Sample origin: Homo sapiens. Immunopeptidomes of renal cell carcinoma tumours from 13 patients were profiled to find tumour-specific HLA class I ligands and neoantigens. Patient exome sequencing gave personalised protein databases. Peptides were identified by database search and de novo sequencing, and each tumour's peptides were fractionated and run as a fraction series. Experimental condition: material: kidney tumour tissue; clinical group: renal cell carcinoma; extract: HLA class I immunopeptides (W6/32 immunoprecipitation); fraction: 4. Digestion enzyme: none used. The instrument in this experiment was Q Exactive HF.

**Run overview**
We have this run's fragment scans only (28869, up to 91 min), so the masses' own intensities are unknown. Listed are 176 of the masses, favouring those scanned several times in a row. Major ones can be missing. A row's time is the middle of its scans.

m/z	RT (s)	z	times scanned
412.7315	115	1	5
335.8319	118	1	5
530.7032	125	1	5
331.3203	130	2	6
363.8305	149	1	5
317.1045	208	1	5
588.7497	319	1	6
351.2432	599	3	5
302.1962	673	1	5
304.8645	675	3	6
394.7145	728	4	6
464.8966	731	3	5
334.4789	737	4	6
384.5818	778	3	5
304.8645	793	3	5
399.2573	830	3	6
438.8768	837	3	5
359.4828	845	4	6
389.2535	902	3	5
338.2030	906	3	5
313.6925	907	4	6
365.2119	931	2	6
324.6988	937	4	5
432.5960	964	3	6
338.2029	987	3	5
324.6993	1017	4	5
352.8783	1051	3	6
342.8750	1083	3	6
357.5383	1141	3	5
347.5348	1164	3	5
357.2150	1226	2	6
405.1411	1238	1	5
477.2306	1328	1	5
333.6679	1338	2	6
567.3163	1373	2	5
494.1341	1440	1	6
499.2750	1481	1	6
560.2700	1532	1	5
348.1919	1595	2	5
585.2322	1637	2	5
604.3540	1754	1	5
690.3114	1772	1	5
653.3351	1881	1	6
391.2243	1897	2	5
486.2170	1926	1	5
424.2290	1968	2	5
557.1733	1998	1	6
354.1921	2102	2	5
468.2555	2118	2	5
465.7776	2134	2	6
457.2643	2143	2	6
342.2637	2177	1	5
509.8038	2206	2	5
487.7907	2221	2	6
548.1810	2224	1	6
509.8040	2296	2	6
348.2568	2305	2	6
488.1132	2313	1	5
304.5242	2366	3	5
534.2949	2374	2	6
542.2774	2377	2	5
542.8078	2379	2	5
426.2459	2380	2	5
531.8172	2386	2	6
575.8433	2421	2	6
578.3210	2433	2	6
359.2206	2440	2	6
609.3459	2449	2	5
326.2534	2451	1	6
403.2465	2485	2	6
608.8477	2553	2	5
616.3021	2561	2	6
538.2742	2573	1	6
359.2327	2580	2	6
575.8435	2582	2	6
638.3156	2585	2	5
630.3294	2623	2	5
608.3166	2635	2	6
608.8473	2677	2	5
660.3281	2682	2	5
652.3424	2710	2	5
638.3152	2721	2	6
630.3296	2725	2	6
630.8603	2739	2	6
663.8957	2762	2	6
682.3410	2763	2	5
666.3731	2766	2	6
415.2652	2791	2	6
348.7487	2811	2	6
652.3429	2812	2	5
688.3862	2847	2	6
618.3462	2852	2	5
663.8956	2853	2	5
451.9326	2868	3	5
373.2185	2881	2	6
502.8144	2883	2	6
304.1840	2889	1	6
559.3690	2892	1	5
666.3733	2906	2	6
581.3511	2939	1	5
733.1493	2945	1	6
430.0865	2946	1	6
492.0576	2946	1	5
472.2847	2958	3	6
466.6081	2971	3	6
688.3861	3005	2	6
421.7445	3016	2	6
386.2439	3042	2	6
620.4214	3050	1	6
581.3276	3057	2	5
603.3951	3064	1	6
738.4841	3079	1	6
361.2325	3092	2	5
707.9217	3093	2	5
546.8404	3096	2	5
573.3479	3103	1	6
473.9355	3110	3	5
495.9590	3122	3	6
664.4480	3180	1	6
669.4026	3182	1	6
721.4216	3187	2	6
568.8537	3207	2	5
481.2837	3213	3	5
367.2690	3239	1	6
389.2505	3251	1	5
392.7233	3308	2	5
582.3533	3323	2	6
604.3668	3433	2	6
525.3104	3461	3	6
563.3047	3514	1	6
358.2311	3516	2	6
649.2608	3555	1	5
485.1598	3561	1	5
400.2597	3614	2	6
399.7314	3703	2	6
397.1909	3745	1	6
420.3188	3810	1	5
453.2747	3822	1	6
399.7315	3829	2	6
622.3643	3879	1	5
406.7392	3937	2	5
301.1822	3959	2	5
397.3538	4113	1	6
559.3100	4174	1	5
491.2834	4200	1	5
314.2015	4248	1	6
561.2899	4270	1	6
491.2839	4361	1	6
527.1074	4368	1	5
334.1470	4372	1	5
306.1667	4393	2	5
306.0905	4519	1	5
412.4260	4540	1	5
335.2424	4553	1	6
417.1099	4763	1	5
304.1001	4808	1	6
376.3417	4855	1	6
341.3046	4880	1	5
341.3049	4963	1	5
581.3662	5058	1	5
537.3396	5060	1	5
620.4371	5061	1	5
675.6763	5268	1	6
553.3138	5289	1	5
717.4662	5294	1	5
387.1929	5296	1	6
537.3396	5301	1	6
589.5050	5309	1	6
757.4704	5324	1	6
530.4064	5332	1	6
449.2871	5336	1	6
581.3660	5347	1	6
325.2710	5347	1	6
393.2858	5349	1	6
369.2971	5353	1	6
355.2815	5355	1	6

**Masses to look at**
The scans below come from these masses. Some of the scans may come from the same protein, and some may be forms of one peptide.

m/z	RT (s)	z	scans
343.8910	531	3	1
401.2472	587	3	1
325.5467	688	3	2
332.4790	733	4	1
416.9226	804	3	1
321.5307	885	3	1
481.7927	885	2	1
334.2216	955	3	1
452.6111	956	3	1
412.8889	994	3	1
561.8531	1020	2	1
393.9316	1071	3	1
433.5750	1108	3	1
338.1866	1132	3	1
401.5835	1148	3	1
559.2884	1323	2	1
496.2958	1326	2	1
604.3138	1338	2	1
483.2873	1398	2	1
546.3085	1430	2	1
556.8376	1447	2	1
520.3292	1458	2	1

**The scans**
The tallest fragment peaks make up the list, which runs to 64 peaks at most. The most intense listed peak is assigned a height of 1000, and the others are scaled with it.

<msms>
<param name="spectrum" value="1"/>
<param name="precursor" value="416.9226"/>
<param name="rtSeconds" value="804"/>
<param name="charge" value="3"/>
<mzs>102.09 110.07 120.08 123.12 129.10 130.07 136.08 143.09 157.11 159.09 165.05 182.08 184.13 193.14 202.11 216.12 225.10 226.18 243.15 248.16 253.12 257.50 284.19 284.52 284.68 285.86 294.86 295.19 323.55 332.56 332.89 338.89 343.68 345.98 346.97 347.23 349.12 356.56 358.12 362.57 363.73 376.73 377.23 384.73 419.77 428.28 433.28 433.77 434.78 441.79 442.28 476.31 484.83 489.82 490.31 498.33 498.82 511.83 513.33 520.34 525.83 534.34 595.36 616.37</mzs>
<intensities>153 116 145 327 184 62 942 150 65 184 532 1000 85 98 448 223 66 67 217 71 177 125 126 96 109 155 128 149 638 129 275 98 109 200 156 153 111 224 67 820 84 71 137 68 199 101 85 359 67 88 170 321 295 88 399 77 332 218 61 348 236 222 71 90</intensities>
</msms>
Candidates, best first:
#1 RRSLRTILAY (prob. 0.99)
Protein: Dedicator of cytokinesis protein 8 (DOCK8, Q8NF50)
Peak annotations: 136.08 -> Imm-Y; 157.11 -> b2²⁺; 182.08 -> y1; 253.12 -> y2; 376.73 -> b6-H2O²⁺; 377.23 -> b6-NH3²⁺; 433.28 -> b7-H2O²⁺; 433.77 -> b7-NH3²⁺; 442.28 -> b7²⁺; 489.82 -> b8-H2O²⁺; 490.31 -> b8-NH3²⁺; 498.82 -> b8²⁺; 513.33 -> RSLR internal; 525.83 -> b9-NH3²⁺; 534.34 -> b9²⁺

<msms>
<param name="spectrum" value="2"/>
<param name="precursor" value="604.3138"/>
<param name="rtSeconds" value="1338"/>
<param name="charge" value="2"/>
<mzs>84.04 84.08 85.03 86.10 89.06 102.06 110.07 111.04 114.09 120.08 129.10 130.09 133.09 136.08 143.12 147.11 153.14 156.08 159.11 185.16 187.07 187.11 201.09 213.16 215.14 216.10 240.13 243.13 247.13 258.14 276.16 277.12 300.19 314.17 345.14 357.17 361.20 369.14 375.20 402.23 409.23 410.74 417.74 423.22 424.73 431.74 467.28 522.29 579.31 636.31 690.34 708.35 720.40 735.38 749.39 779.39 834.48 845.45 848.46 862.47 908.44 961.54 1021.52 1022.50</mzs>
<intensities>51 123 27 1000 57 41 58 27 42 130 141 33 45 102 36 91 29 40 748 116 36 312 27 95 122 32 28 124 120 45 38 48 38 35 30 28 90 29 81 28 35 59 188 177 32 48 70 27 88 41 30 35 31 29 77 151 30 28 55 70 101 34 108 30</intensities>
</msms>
Candidates, best first:
#1 SVLEAEGVFEK (prob. 0.99)
Protein: CD109 antigen (CD109, Q6YHK3)
Peak annotations: 84.04 -> Imm-E-H2O; 84.08 -> Imm-K-NH3; 86.10 -> Imm-L/I; 102.06 -> Imm-E; 120.08 -> Imm-F; 129.10 -> y1-H2O; 130.09 -> y1-NH3; 147.11 -> y1; 159.11 -> a2; 185.16 -> VL-CO internal; 187.07 -> EG internal; 187.11 -> b2; 201.09 -> EA internal; 213.16 -> VL internal; 215.14 -> LE-CO internal; 243.13 -> LE internal; 258.14 -> y2-H2O; 276.16 -> y2; 277.12 -> FE internal; 300.19 -> b3; 314.17 -> LEA internal; 357.17 -> AEGV internal; 423.22 -> y3; 522.29 -> y4; 579.31 -> y5; 690.34 -> y6-H2O; 708.35 -> y6; 779.39 -> y7; 908.44 -> y8; 1021.52 -> y9

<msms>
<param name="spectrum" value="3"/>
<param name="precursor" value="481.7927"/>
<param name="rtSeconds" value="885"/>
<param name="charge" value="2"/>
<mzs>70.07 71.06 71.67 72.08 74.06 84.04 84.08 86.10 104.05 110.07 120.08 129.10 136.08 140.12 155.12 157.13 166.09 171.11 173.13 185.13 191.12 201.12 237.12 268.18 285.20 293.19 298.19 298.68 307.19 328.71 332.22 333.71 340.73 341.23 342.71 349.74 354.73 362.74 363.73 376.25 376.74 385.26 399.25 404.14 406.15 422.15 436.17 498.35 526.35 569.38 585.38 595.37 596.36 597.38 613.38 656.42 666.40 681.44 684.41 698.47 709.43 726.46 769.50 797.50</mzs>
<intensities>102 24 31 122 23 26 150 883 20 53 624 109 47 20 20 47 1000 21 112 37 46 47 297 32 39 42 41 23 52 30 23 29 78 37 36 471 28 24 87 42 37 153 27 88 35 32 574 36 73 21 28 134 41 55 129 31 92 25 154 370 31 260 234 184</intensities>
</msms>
Candidates, best first:
#1 KRLGASLAF (prob. 0.99)
Protein: DNA-dependent protein kinase catalytic subunit (PRKDC, P78527)
Peak annotations: 84.08 -> Imm-K-NH3; 86.10 -> Imm-L/I; 120.08 -> Imm-F; 157.13 -> LA-CO internal; 166.09 -> y1; 171.11 -> LG internal; 173.13 -> SL-CO internal; 185.13 -> LA internal; 201.12 -> SL internal; 237.12 -> y2; 268.18 -> b2-NH3; 285.20 -> b2; 298.19 -> b6-H2O²⁺; 298.68 -> b6-NH3²⁺; 307.19 -> b6²⁺; 354.73 -> b7-H2O²⁺; 363.73 -> b7²⁺; 399.25 -> b8²⁺; 498.35 -> a5; 526.35 -> b5; 585.38 -> a6; 595.37 -> b6-H2O; 613.38 -> b6; 698.47 -> a7; 709.43 -> b7-NH3; 726.46 -> b7; 769.50 -> a8; 797.50 -> b8

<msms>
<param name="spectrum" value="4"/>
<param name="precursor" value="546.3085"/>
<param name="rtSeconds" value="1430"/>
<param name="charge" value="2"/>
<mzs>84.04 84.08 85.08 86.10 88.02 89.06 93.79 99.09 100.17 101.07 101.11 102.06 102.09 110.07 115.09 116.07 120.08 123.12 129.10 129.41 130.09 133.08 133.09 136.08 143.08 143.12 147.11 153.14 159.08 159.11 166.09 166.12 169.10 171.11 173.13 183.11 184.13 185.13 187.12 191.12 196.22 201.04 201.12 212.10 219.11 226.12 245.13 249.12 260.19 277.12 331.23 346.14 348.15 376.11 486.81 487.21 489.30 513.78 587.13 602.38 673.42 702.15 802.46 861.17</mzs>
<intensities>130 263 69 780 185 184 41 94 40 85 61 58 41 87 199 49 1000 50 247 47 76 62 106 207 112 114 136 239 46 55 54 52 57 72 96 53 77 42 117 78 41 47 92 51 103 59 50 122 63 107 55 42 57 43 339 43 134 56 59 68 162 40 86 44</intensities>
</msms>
Candidates, best first:
#1 AAFEALGTALK (prob. 0.99)
Protein: Cytoskeleton-associated protein 5 (CKAP5, Q14008)
Peak annotations: 84.04 -> Imm-E-H2O; 84.08 -> Imm-K-NH3; 86.10 -> Imm-L/I; 101.11 -> Imm-K; 102.06 -> Imm-E; 115.09 -> a2; 120.08 -> Imm-F; 129.10 -> y1-H2O; 130.09 -> y1-NH3; 143.08 -> b2; 147.11 -> y1; 260.19 -> y2; 331.23 -> y3; 348.15 -> AFE internal; 489.30 -> y5; 602.38 -> y6; 673.42 -> y7; 802.46 -> y8

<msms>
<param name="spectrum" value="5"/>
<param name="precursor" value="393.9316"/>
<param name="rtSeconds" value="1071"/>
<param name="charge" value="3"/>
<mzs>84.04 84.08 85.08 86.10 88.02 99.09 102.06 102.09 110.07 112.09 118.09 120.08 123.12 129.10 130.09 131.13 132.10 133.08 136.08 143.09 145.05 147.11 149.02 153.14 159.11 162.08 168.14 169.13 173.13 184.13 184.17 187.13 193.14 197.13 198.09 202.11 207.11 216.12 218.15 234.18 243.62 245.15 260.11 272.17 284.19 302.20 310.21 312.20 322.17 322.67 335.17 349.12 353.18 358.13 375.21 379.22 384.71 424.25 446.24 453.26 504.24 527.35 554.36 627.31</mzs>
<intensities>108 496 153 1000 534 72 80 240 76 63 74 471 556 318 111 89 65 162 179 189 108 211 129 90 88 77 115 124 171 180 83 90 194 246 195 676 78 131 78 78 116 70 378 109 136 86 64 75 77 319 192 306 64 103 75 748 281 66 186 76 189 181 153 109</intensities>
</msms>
Candidates, best first:
#1 KVVNIVPVIAK (prob. 0.90)
Protein: Septin-9 (SEPTIN9, Q9UHD8)
Peak annotations: 84.08 -> Imm-K-NH3; 86.10 -> Imm-L/I; 129.10 -> y1-H2O; 130.09 -> y1-NH3; 147.11 -> y1; 218.15 -> y2; 310.21 -> b3-NH3; 424.25 -> b4-NH3; 527.35 -> y5; 554.36 -> b5

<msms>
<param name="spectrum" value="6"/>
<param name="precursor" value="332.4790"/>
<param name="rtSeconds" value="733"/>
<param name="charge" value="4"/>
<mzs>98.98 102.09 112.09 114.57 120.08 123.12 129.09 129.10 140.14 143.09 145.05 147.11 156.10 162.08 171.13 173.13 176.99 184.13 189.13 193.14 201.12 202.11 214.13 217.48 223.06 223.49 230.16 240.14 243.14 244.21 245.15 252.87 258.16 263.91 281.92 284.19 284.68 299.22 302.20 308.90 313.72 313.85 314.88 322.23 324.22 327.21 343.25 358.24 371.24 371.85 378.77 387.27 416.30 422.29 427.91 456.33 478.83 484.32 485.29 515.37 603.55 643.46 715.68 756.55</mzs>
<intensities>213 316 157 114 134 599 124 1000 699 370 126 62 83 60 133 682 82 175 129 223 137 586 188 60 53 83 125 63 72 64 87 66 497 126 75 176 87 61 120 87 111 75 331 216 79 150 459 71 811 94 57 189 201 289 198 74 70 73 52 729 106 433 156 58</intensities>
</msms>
Candidates, best first:
#1 RTLLSLKVLRK (prob. 0.99)
Protein: Importin-11 (IPO11, Q9UI26)
Peak annotations: 112.09 -> Imm-R-NH3; 129.10 -> y1-H2O; 147.11 -> y1; 230.16 -> a2; 240.14 -> b2-H2O; 258.16 -> b2; 313.72 -> y5-NH3²⁺; 322.23 -> y5²⁺; 343.25 -> a3; 371.24 -> b3; 378.77 -> y6²⁺; 416.30 -> y3; 422.29 -> y7²⁺; 456.33 -> a4; 478.83 -> y8²⁺; 484.32 -> b4; 515.37 -> y4; 643.46 -> y5; 756.55 -> y6

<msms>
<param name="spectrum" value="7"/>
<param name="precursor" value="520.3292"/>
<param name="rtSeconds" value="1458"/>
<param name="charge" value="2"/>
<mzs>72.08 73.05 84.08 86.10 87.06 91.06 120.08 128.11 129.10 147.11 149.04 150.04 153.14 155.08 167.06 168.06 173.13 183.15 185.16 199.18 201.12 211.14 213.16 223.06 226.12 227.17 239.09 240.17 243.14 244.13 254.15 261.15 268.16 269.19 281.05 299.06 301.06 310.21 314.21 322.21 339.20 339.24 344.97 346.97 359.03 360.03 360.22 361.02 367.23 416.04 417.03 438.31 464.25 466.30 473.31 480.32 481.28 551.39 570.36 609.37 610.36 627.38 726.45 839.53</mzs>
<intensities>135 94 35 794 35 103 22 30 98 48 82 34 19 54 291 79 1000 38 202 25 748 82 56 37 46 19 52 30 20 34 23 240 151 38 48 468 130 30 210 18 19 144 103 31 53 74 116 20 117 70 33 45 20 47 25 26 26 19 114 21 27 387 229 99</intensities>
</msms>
Candidates, best first:
#1 SLLVGPLVNK (prob. 0.99)
Protein: Solute carrier family 2, facilitated glucose transporter member 5 (SLC2A5, P22732)
Peak annotations: 72.08 -> Imm-V; 84.08 -> Imm-K-NH3; 86.10 -> Imm-L/I; 87.06 -> Imm-N; 129.10 -> y1-H2O; 147.11 -> y1; 155.08 -> GP internal; 173.13 -> a2; 183.15 -> PL-CO internal; 185.16 -> LV-CO internal; 199.18 -> LL-CO internal; 201.12 -> b2; 211.14 -> PL internal; 213.16 -> LV internal; 227.17 -> LL internal; 243.14 -> y2-H2O; 244.13 -> y2-NH3; 254.15 -> VGP internal; 261.15 -> y2; 268.16 -> GPL internal; 310.21 -> PLV internal; 314.21 -> b3; 360.22 -> y3; 367.23 -> LVGP internal; 473.31 -> y4; 570.36 -> y5; 627.38 -> y6; 726.45 -> y7; 839.53 -> y8

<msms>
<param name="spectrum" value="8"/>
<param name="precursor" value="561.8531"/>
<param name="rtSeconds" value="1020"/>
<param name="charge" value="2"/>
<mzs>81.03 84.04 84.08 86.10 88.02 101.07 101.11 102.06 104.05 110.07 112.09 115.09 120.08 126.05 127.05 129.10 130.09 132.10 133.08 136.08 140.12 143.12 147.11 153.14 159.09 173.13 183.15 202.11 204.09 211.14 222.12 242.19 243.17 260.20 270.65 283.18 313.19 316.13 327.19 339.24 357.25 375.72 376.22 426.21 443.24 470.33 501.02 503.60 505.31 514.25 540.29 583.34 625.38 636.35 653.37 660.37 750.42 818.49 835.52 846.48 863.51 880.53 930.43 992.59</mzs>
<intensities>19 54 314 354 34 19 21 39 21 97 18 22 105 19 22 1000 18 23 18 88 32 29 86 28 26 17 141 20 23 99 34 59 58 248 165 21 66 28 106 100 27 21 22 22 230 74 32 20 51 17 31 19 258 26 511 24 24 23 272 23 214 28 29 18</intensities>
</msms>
Candidates, best first:
#1 RSAQPLPLKI (prob. 0.99)
Protein: Apoptotic chromatin condensation inducer in the nucleus (ACIN1, Q9UKV3)
Peak annotations: 84.04 -> Imm-Q-NH3; 84.08 -> Imm-K-NH3; 86.10 -> Imm-L/I; 101.07 -> Imm-Q; 101.11 -> Imm-K; 112.09 -> Imm-R-NH3; 132.10 -> y1; 242.19 -> y2-H2O; 243.17 -> y2-NH3; 260.20 -> y2; 270.65 -> b5²⁺; 327.19 -> b6²⁺; 339.24 -> PLK internal; 375.72 -> b7²⁺; 426.21 -> b4-NH3; 443.24 -> b4; 470.33 -> y4; 540.29 -> b5; 625.38 -> a6; 636.35 -> b6-NH3; 653.37 -> b6; 750.42 -> b7; 835.52 -> a8; 846.48 -> b8-NH3; 863.51 -> b8

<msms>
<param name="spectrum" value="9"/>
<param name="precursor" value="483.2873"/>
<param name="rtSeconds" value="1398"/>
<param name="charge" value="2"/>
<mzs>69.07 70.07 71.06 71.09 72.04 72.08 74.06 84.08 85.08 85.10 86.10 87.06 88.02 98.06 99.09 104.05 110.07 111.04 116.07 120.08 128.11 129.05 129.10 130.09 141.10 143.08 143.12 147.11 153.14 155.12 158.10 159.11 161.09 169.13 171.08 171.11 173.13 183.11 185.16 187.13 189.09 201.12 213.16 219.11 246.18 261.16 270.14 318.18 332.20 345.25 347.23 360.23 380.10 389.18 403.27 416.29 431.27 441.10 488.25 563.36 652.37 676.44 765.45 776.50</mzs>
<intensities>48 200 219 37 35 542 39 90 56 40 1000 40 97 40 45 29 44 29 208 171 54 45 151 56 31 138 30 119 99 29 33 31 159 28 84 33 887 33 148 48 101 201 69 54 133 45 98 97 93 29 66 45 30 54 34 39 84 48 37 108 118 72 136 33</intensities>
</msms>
Candidates, best first:
#1 SIIGTFTVK (prob. 0.98)
Protein: Transmembrane protein 130 (TMEM130, Q8N3G9)
Peak annotations: 72.08 -> Imm-V; 74.06 -> Imm-T; 84.08 -> Imm-K-NH3; 86.10 -> Imm-L/I; 120.08 -> Imm-F; 129.10 -> y1-H2O; 130.09 -> y1-NH3; 143.12 -> IG-CO internal; 147.11 -> y1; 171.11 -> IG internal; 173.13 -> a2; 183.11 -> b2-H2O; 201.12 -> b2; 246.18 -> y2; 347.23 -> y3; 652.37 -> y6; 765.45 -> y7

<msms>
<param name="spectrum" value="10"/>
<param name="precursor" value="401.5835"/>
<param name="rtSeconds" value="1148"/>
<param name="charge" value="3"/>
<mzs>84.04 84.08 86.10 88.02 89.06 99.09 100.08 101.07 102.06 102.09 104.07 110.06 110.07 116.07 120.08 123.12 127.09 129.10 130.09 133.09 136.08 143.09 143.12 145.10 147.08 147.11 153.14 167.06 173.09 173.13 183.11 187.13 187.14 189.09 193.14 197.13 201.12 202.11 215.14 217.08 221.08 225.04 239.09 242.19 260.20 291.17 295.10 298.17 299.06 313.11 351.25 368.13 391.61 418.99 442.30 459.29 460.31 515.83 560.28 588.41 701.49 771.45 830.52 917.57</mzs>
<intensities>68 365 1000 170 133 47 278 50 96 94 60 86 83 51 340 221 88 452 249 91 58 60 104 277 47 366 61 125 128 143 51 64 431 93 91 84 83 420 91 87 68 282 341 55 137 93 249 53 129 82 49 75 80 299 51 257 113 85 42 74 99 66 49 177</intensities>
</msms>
Candidates, best first:
#1 ATLSELKTVLK (prob. 0.99)
Protein: ATP synthase peripheral stalk subunit OSCP, mitochondrial (ATP5PO, P48047)
Peak annotations: 84.04 -> Imm-E-H2O; 84.08 -> Imm-K-NH3; 86.10 -> Imm-L/I; 102.06 -> Imm-E; 129.10 -> y1-H2O; 130.09 -> y1-NH3; 145.10 -> a2; 147.11 -> y1; 173.09 -> b2; 242.19 -> y2-H2O; 260.20 -> y2; 351.25 -> y6²⁺; 442.30 -> y4-H2O; 459.29 -> y8²⁺; 460.31 -> y4; 515.83 -> y9²⁺; 588.41 -> y5; 701.49 -> y6; 917.57 -> y8

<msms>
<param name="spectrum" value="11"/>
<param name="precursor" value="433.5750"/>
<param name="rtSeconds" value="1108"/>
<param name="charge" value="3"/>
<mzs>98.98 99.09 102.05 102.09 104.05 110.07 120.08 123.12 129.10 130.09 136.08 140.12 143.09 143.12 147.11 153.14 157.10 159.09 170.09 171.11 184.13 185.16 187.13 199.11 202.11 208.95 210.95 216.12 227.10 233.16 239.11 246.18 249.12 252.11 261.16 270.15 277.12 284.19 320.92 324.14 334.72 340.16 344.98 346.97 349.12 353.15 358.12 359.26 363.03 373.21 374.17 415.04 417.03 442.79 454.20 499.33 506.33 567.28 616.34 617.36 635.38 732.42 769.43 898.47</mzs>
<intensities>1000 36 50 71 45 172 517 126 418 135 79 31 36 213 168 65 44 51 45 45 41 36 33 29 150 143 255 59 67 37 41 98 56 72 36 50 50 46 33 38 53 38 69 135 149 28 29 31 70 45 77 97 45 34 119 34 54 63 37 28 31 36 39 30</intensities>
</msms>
Candidates, best first:
#1 TTHNLPEFIVK (prob. 0.99)
Protein: Plexin-B2 (PLXNB2, O15031)
Peak annotations: 102.05 -> Imm-E; 110.07 -> Imm-H; 120.08 -> Imm-F; 129.10 -> y1-H2O; 130.09 -> y1-NH3; 147.11 -> y1; 246.18 -> y2; 340.16 -> b3; 353.15 -> THN internal; 359.26 -> y3; 374.17 -> PEF internal; 454.20 -> b4; 506.33 -> y4; 567.28 -> b5; 617.36 -> y5-H2O; 635.38 -> y5; 732.42 -> y6

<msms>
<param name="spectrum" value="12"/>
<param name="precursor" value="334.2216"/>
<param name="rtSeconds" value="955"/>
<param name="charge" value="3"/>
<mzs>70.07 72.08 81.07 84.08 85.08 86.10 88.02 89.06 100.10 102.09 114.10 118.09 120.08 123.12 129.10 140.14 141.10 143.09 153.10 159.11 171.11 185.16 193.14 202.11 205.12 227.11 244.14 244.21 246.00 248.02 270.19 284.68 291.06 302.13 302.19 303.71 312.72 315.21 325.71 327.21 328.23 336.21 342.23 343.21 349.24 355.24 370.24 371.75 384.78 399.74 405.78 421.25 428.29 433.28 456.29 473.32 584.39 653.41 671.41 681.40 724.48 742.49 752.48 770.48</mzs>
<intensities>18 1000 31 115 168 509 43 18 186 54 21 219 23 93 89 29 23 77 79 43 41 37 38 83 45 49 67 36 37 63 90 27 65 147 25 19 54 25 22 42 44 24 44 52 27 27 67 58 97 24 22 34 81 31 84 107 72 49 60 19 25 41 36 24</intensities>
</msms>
Candidates, best first:
#1 SRVLKVLSV (prob. 0.99)
Protein: Junction plakoglobin (JUP, P14923) (or a close relative)
Peak annotations: 72.08 -> Imm-V; 84.08 -> Imm-K-NH3; 86.10 -> Imm-L/I; 118.09 -> y1; 205.12 -> y2; 227.11 -> b2-NH3; 244.14 -> b2; 315.21 -> a3; 342.23 -> b6²⁺; 343.21 -> b3; 428.29 -> a4; 433.28 -> b8-H2O²⁺; 456.29 -> b4; 584.39 -> b5

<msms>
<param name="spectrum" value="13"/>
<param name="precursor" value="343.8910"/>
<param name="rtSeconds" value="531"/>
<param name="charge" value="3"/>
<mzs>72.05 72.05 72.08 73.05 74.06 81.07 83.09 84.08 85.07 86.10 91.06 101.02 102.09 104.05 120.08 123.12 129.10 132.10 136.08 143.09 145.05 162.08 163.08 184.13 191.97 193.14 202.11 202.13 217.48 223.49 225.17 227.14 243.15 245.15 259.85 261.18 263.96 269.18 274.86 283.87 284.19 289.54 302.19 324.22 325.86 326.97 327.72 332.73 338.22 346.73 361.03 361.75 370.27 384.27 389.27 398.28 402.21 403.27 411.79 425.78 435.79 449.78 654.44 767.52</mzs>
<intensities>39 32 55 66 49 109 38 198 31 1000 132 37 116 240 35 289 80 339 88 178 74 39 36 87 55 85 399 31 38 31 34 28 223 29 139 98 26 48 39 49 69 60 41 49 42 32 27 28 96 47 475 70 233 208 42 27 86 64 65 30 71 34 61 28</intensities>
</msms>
Candidates, best first:
#1 KRLKGALML (prob. 0.95)
Protein: Apoptotic chromatin condensation inducer in the nucleus (ACIN1, Q9UKV3)
Peak annotations: 84.08 -> Imm-K-NH3; 86.10 -> Imm-L/I; 104.05 -> Imm-M; 132.10 -> y1; 327.72 -> b6²⁺; 384.27 -> b7²⁺; 398.28 -> b3; 449.78 -> b8²⁺; 654.44 -> b6; 767.52 -> b7

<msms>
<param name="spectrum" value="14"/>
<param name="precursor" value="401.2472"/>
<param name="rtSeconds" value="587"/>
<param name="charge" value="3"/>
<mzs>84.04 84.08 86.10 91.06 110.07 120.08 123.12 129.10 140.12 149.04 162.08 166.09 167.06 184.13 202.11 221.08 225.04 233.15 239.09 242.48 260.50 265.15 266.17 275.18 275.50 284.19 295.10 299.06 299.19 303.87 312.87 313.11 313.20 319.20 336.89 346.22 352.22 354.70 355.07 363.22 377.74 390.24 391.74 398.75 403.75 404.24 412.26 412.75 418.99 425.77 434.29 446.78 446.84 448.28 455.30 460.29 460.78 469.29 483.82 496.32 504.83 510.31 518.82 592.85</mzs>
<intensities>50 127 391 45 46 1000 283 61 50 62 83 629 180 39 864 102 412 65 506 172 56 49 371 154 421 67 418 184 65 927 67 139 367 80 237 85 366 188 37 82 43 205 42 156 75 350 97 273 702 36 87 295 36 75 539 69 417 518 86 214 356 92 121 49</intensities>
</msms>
Candidates, best first:
#1 RRQRQVLVF (prob. 0.99)
Protein: Protocadherin beta-16 (PCDHB16, Q9NRJ7)
Peak annotations: 84.04 -> Imm-Q-NH3; 86.10 -> Imm-L/I; 120.08 -> Imm-F; 166.09 -> y1; 265.15 -> y2; 299.19 -> b4²⁺; 354.70 -> b5-NH3²⁺; 363.22 -> b5²⁺; 403.75 -> b6-H2O²⁺; 404.24 -> b6-NH3²⁺; 412.75 -> b6²⁺; 460.29 -> b7-H2O²⁺; 460.78 -> b7-NH3²⁺; 469.29 -> b7²⁺; 510.31 -> b8-NH3²⁺; 518.82 -> b8²⁺

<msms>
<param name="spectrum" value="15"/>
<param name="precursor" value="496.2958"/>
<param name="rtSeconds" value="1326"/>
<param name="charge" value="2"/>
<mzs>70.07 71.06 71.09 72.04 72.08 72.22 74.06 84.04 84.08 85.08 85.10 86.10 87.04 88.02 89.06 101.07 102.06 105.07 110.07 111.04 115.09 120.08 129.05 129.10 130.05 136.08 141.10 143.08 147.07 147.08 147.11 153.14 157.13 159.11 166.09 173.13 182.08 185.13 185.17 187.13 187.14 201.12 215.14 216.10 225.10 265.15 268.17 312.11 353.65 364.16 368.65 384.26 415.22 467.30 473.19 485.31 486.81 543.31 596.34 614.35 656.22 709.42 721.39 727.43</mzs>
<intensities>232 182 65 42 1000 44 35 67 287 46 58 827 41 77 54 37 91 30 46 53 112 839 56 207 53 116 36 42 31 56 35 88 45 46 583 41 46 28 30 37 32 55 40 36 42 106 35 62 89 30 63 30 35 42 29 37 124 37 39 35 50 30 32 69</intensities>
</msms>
Candidates, best first:
#1 IAKATIEVF (prob. 0.98)
Protein: Mediator of RNA polymerase II transcription subunit 12 (MED12, Q93074) (or a close relative)
Peak annotations: 72.08 -> Imm-V; 74.06 -> Imm-T; 84.04 -> Imm-E-H2O; 84.08 -> Imm-K-NH3; 86.10 -> Imm-L/I; 102.06 -> Imm-E; 120.08 -> Imm-F; 157.13 -> a2; 166.09 -> y1; 185.13 -> b2; 187.14 -> TI-CO internal; 215.14 -> TI internal; 265.15 -> y2; 384.26 -> b4; 415.22 -> ATIE internal; 467.30 -> b5-H2O; 485.31 -> b5; 709.42 -> b7-H2O; 727.43 -> b7

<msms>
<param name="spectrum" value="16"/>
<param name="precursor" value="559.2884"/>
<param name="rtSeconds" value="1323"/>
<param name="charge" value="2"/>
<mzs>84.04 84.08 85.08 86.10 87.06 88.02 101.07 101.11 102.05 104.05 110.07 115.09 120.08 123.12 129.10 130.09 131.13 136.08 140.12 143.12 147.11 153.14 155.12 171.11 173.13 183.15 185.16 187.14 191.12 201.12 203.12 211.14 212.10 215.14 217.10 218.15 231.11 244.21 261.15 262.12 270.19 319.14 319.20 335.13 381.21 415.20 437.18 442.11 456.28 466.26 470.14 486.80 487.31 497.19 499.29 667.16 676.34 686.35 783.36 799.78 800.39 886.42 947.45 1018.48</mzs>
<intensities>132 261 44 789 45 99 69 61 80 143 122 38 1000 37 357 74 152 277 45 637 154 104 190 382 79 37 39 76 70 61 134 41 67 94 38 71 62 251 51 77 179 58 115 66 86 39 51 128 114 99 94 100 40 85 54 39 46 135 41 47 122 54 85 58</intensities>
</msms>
Candidates, best first:
#1 VAFNGYFTAK (prob. 0.99)
Protein: Membrane-bound transcription factor site-1 protease (MBTPS1, Q14703)
Peak annotations: 84.08 -> Imm-K-NH3; 87.06 -> Imm-N; 101.11 -> Imm-K; 120.08 -> Imm-F; 129.10 -> y1-H2O; 130.09 -> y1-NH3; 136.08 -> Imm-Y; 143.12 -> a2; 147.11 -> y1; 171.11 -> b2; 201.12 -> y2-NH3; 218.15 -> y2; 319.14 -> FNG internal; 319.20 -> y3; 335.13 -> NGY internal; 415.20 -> b4-NH3; 466.26 -> y4; 686.35 -> y6; 783.36 -> y7-NH3; 800.39 -> y7; 947.45 -> y8; 1018.48 -> y9

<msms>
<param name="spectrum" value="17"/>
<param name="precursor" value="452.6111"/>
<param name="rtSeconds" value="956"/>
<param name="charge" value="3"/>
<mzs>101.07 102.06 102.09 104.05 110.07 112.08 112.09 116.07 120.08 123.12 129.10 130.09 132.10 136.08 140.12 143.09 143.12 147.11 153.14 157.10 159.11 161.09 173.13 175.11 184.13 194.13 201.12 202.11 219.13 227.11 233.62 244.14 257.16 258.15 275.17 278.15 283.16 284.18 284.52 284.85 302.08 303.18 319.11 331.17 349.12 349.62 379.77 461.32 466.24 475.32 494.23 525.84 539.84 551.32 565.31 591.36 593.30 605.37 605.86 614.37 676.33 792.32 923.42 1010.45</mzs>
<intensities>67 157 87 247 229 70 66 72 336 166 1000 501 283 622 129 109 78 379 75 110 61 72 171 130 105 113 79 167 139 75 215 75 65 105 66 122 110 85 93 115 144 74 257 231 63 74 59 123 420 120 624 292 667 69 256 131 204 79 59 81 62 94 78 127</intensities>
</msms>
Candidates, best first:
#1 RVIPRITIEMK (prob. 0.90)
Protein: DNA topoisomerase 2-alpha (TOP2A, P11388)
Peak annotations: 102.06 -> Imm-E; 104.05 -> Imm-M; 112.09 -> Imm-R-NH3; 120.08 -> b2-NH3²⁺; 129.10 -> y1-H2O; 130.09 -> y1-NH3; 147.11 -> y1; 278.15 -> y2; 475.32 -> b8²⁺; 539.84 -> b9²⁺; 591.36 -> y10-H2O²⁺

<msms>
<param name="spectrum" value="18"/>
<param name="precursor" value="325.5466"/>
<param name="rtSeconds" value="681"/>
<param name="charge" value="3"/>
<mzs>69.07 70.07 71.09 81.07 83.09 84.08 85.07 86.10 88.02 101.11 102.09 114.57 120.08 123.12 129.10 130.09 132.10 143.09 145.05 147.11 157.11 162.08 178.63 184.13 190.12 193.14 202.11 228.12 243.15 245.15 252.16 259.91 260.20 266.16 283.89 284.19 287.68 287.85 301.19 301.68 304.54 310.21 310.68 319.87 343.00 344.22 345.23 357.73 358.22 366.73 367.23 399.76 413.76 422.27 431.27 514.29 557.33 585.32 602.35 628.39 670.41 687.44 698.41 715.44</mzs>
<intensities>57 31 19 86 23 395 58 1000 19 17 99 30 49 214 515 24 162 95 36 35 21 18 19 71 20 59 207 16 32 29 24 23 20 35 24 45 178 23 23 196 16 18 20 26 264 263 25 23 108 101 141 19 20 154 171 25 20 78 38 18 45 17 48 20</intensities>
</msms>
Candidates, best first:
#1 RRAFALKI (prob. 0.99)
Protein: Dedicator of cytokinesis protein 8 (DOCK8, Q8NF50)
Peak annotations: 84.08 -> Imm-K-NH3; 86.10 -> Imm-L/I; 101.11 -> Imm-K; 120.08 -> Imm-F; 132.10 -> y1; 157.11 -> b2²⁺; 178.63 -> y3-NH3²⁺; 260.20 -> y2; 266.16 -> b4²⁺; 287.68 -> y5-NH3²⁺; 301.68 -> b5²⁺; 319.87 -> precursor-NH3³⁺; 358.22 -> b6²⁺; 413.76 -> b7-NH3²⁺; 422.27 -> b7²⁺; 514.29 -> b4-NH3; 585.32 -> b5-NH3; 602.35 -> b5; 687.44 -> a6; 698.41 -> b6-NH3; 715.44 -> b6

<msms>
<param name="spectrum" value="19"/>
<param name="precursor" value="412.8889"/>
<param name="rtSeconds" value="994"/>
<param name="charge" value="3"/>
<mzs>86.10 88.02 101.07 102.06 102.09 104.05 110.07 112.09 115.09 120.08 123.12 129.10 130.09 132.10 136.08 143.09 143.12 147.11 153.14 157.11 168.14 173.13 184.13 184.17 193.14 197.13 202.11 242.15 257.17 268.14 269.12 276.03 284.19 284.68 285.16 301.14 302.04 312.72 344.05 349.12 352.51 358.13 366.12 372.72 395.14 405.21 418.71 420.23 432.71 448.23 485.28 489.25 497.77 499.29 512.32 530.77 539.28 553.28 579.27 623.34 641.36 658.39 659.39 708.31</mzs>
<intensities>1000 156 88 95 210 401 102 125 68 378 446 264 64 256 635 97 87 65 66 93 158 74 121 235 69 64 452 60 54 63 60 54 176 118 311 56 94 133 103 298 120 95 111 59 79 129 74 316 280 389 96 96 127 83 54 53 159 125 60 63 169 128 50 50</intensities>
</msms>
Candidates, best first:
#1 RQYMERLQL (prob. 0.99)
Protein: Metaxin-1 (MTX1, Q13505)
Peak annotations: 86.10 -> Imm-L/I; 101.07 -> Imm-Q; 102.06 -> Imm-E; 104.05 -> Imm-M; 112.09 -> Imm-R-NH3; 132.10 -> y1; 136.08 -> Imm-Y; 242.15 -> y2-H2O; 257.17 -> a2; 268.14 -> b2-NH3; 285.16 -> b2; 420.23 -> a3; 432.71 -> b6²⁺; 448.23 -> b3; 489.25 -> b7²⁺; 512.32 -> y4-NH3; 553.28 -> b8²⁺; 579.27 -> b4; 641.36 -> y5-NH3; 658.39 -> y5; 659.39 -> y5 isotope; 708.31 -> b5

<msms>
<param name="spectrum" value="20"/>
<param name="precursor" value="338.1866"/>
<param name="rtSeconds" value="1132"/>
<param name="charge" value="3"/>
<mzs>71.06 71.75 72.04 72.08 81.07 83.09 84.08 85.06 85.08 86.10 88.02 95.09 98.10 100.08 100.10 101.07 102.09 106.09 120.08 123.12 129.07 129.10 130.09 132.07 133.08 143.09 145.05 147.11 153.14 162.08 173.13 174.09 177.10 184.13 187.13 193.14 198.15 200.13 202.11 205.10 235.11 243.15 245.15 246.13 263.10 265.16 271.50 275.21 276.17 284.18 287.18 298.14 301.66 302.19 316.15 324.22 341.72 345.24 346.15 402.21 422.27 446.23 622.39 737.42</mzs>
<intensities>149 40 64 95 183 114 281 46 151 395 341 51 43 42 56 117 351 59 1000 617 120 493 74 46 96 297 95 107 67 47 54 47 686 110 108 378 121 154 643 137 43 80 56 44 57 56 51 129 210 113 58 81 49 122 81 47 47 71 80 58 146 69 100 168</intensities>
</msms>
Candidates, best first:
#1 AGFDSIFKK (prob. 0.99)
Protein: Mediator of RNA polymerase II transcription subunit 12 (MED12, Q93074)
Peak annotations: 84.08 -> Imm-K-NH3; 86.10 -> Imm-L/I; 101.07 -> a2; 120.08 -> Imm-F; 129.07 -> b2; 129.10 -> y1-H2O; 130.09 -> y1-NH3; 147.11 -> y1; 275.21 -> y2; 298.14 -> DSI-H2O internal; 316.15 -> DSI internal; 422.27 -> y3; 622.39 -> y5; 737.42 -> y6

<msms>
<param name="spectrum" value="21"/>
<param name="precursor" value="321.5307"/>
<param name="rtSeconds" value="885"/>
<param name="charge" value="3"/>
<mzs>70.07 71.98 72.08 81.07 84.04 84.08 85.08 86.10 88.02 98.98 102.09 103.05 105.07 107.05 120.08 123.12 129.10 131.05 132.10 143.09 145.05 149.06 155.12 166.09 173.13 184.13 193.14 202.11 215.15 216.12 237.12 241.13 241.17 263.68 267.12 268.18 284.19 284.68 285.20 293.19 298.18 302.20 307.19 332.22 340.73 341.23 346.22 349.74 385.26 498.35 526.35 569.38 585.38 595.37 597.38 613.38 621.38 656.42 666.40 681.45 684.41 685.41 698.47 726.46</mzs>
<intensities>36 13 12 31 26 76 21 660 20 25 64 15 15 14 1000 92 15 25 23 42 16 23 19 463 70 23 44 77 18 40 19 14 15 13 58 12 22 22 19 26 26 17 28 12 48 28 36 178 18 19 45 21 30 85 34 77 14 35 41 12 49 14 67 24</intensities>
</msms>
The same neutral mass as scan 3, at another charge and at about the same time. Recurring here: that scan's b2, b5, b6, b6²⁺, b7, y1 and y2.
Candidates, best first:
#1 KRLGASLAF (prob. 0.99)
Protein: DNA-dependent protein kinase catalytic subunit (PRKDC, P78527)
Peak annotations: 84.08 -> Imm-K-NH3; 86.10 -> Imm-L/I; 120.08 -> Imm-F; 166.09 -> y1; 237.12 -> y2; 263.68 -> b5²⁺; 268.18 -> b2-NH3; 285.20 -> b2; 298.18 -> b6-H2O²⁺; 307.19 -> b6²⁺; 498.35 -> a5; 526.35 -> b5; 585.38 -> a6; 595.37 -> b6-H2O; 613.38 -> b6; 698.47 -> a7; 726.46 -> b7

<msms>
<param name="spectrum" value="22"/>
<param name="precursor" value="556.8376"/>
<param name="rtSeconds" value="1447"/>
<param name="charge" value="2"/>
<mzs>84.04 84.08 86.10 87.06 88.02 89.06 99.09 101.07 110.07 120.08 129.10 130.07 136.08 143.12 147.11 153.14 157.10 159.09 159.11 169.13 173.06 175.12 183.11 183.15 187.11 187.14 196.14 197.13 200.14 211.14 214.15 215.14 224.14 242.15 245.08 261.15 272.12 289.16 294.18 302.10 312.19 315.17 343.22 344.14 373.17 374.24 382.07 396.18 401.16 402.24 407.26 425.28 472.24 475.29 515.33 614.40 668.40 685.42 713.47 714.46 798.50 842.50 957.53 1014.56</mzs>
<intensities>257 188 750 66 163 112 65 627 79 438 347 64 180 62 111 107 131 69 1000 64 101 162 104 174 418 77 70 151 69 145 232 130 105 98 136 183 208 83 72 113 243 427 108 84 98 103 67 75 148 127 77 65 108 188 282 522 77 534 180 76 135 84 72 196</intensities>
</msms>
Candidates, best first:
#1 SVQLPITLNK (prob. 0.99)
Protein: AP-2 complex subunit alpha-2 (AP2A2, O94973)
Peak annotations: 84.04 -> Imm-Q-NH3; 84.08 -> Imm-K-NH3; 86.10 -> Imm-L/I; 87.06 -> Imm-N; 101.07 -> Imm-Q; 129.10 -> y1-H2O; 147.11 -> y1; 159.11 -> a2; 187.11 -> b2; 261.15 -> y2; 294.18 -> PIT-H2O internal; 312.19 -> PIT internal; 315.17 -> b3; 343.22 -> y6²⁺; 374.24 -> y3; 425.28 -> LPIT internal; 475.29 -> y4; 668.40 -> y6-NH3; 685.42 -> y6; 798.50 -> y7

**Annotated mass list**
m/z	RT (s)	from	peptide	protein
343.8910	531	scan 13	KRLKGALML	ACIN1
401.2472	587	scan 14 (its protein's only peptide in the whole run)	RRQRQVLVF	PCDHB16 (rests on one peptide)
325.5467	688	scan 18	RRAFALKI	DOCK8
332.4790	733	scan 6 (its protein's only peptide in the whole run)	RTLLSLKVLRK	IPO11 (rests on one peptide)
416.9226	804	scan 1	RRSLRTILAY	DOCK8
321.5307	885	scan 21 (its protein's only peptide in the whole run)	KRLGASLAF	PRKDC (rests on one peptide)
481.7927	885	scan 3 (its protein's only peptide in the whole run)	KRLGASLAF	PRKDC (rests on one peptide)
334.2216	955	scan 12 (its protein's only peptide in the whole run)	SRVLKVLSV	JUP (or a close relative) (rests on one peptide)
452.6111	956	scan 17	RVIPRITIEMK	TOP2A
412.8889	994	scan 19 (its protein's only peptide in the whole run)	RQYMERLQL	MTX1 (rests on one peptide)
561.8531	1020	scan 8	RSAQPLPLKI	ACIN1
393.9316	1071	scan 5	KVVNIVPVIAK	SEPTIN9
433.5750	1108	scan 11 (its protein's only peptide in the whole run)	TTHNLPEFIVK	PLXNB2 (rests on one peptide)
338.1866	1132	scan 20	AGFDSIFKK	MED12
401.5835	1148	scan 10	ATLSELKTVLK	ATP5PO
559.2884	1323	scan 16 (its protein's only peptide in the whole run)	VAFNGYFTAK	MBTPS1 (rests on one peptide)
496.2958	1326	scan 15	IAKATIEVF	MED12 (or a close relative)
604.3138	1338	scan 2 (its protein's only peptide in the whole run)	SVLEAEGVFEK	CD109 (rests on one peptide)
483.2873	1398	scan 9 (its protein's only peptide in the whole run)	SIIGTFTVK	TMEM130 (rests on one peptide)
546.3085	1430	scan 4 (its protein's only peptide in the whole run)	AAFEALGTALK	CKAP5 (rests on one peptide)
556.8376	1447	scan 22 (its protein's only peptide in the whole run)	SVQLPITLNK	AP2A2 (rests on one peptide)
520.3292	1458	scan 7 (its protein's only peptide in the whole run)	SLLVGPLVNK	SLC2A5 (rests on one peptide)

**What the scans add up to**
- Scans 1 and 18: 2 peptides of Dedicator of cytokinesis protein 8 (DOCK8, Q8NF50). These scans cover residues 9-16 and 1571-1580 of its 2099 residues.
- Scans 8 and 13: 2 peptides of Apoptotic chromatin condensation inducer in the nucleus (ACIN1, Q9UKV3). These scans cover residues 100-108 and 524-533 of its 1341 residues.
- Scans 15 and 20: 2 peptides of Mediator of RNA polymerase II transcription subunit 12 (MED12, Q93074). These scans cover residues 1382-1390 and 1666-1674 of its 2177 residues. 1 of the peptides could also come from a close relative.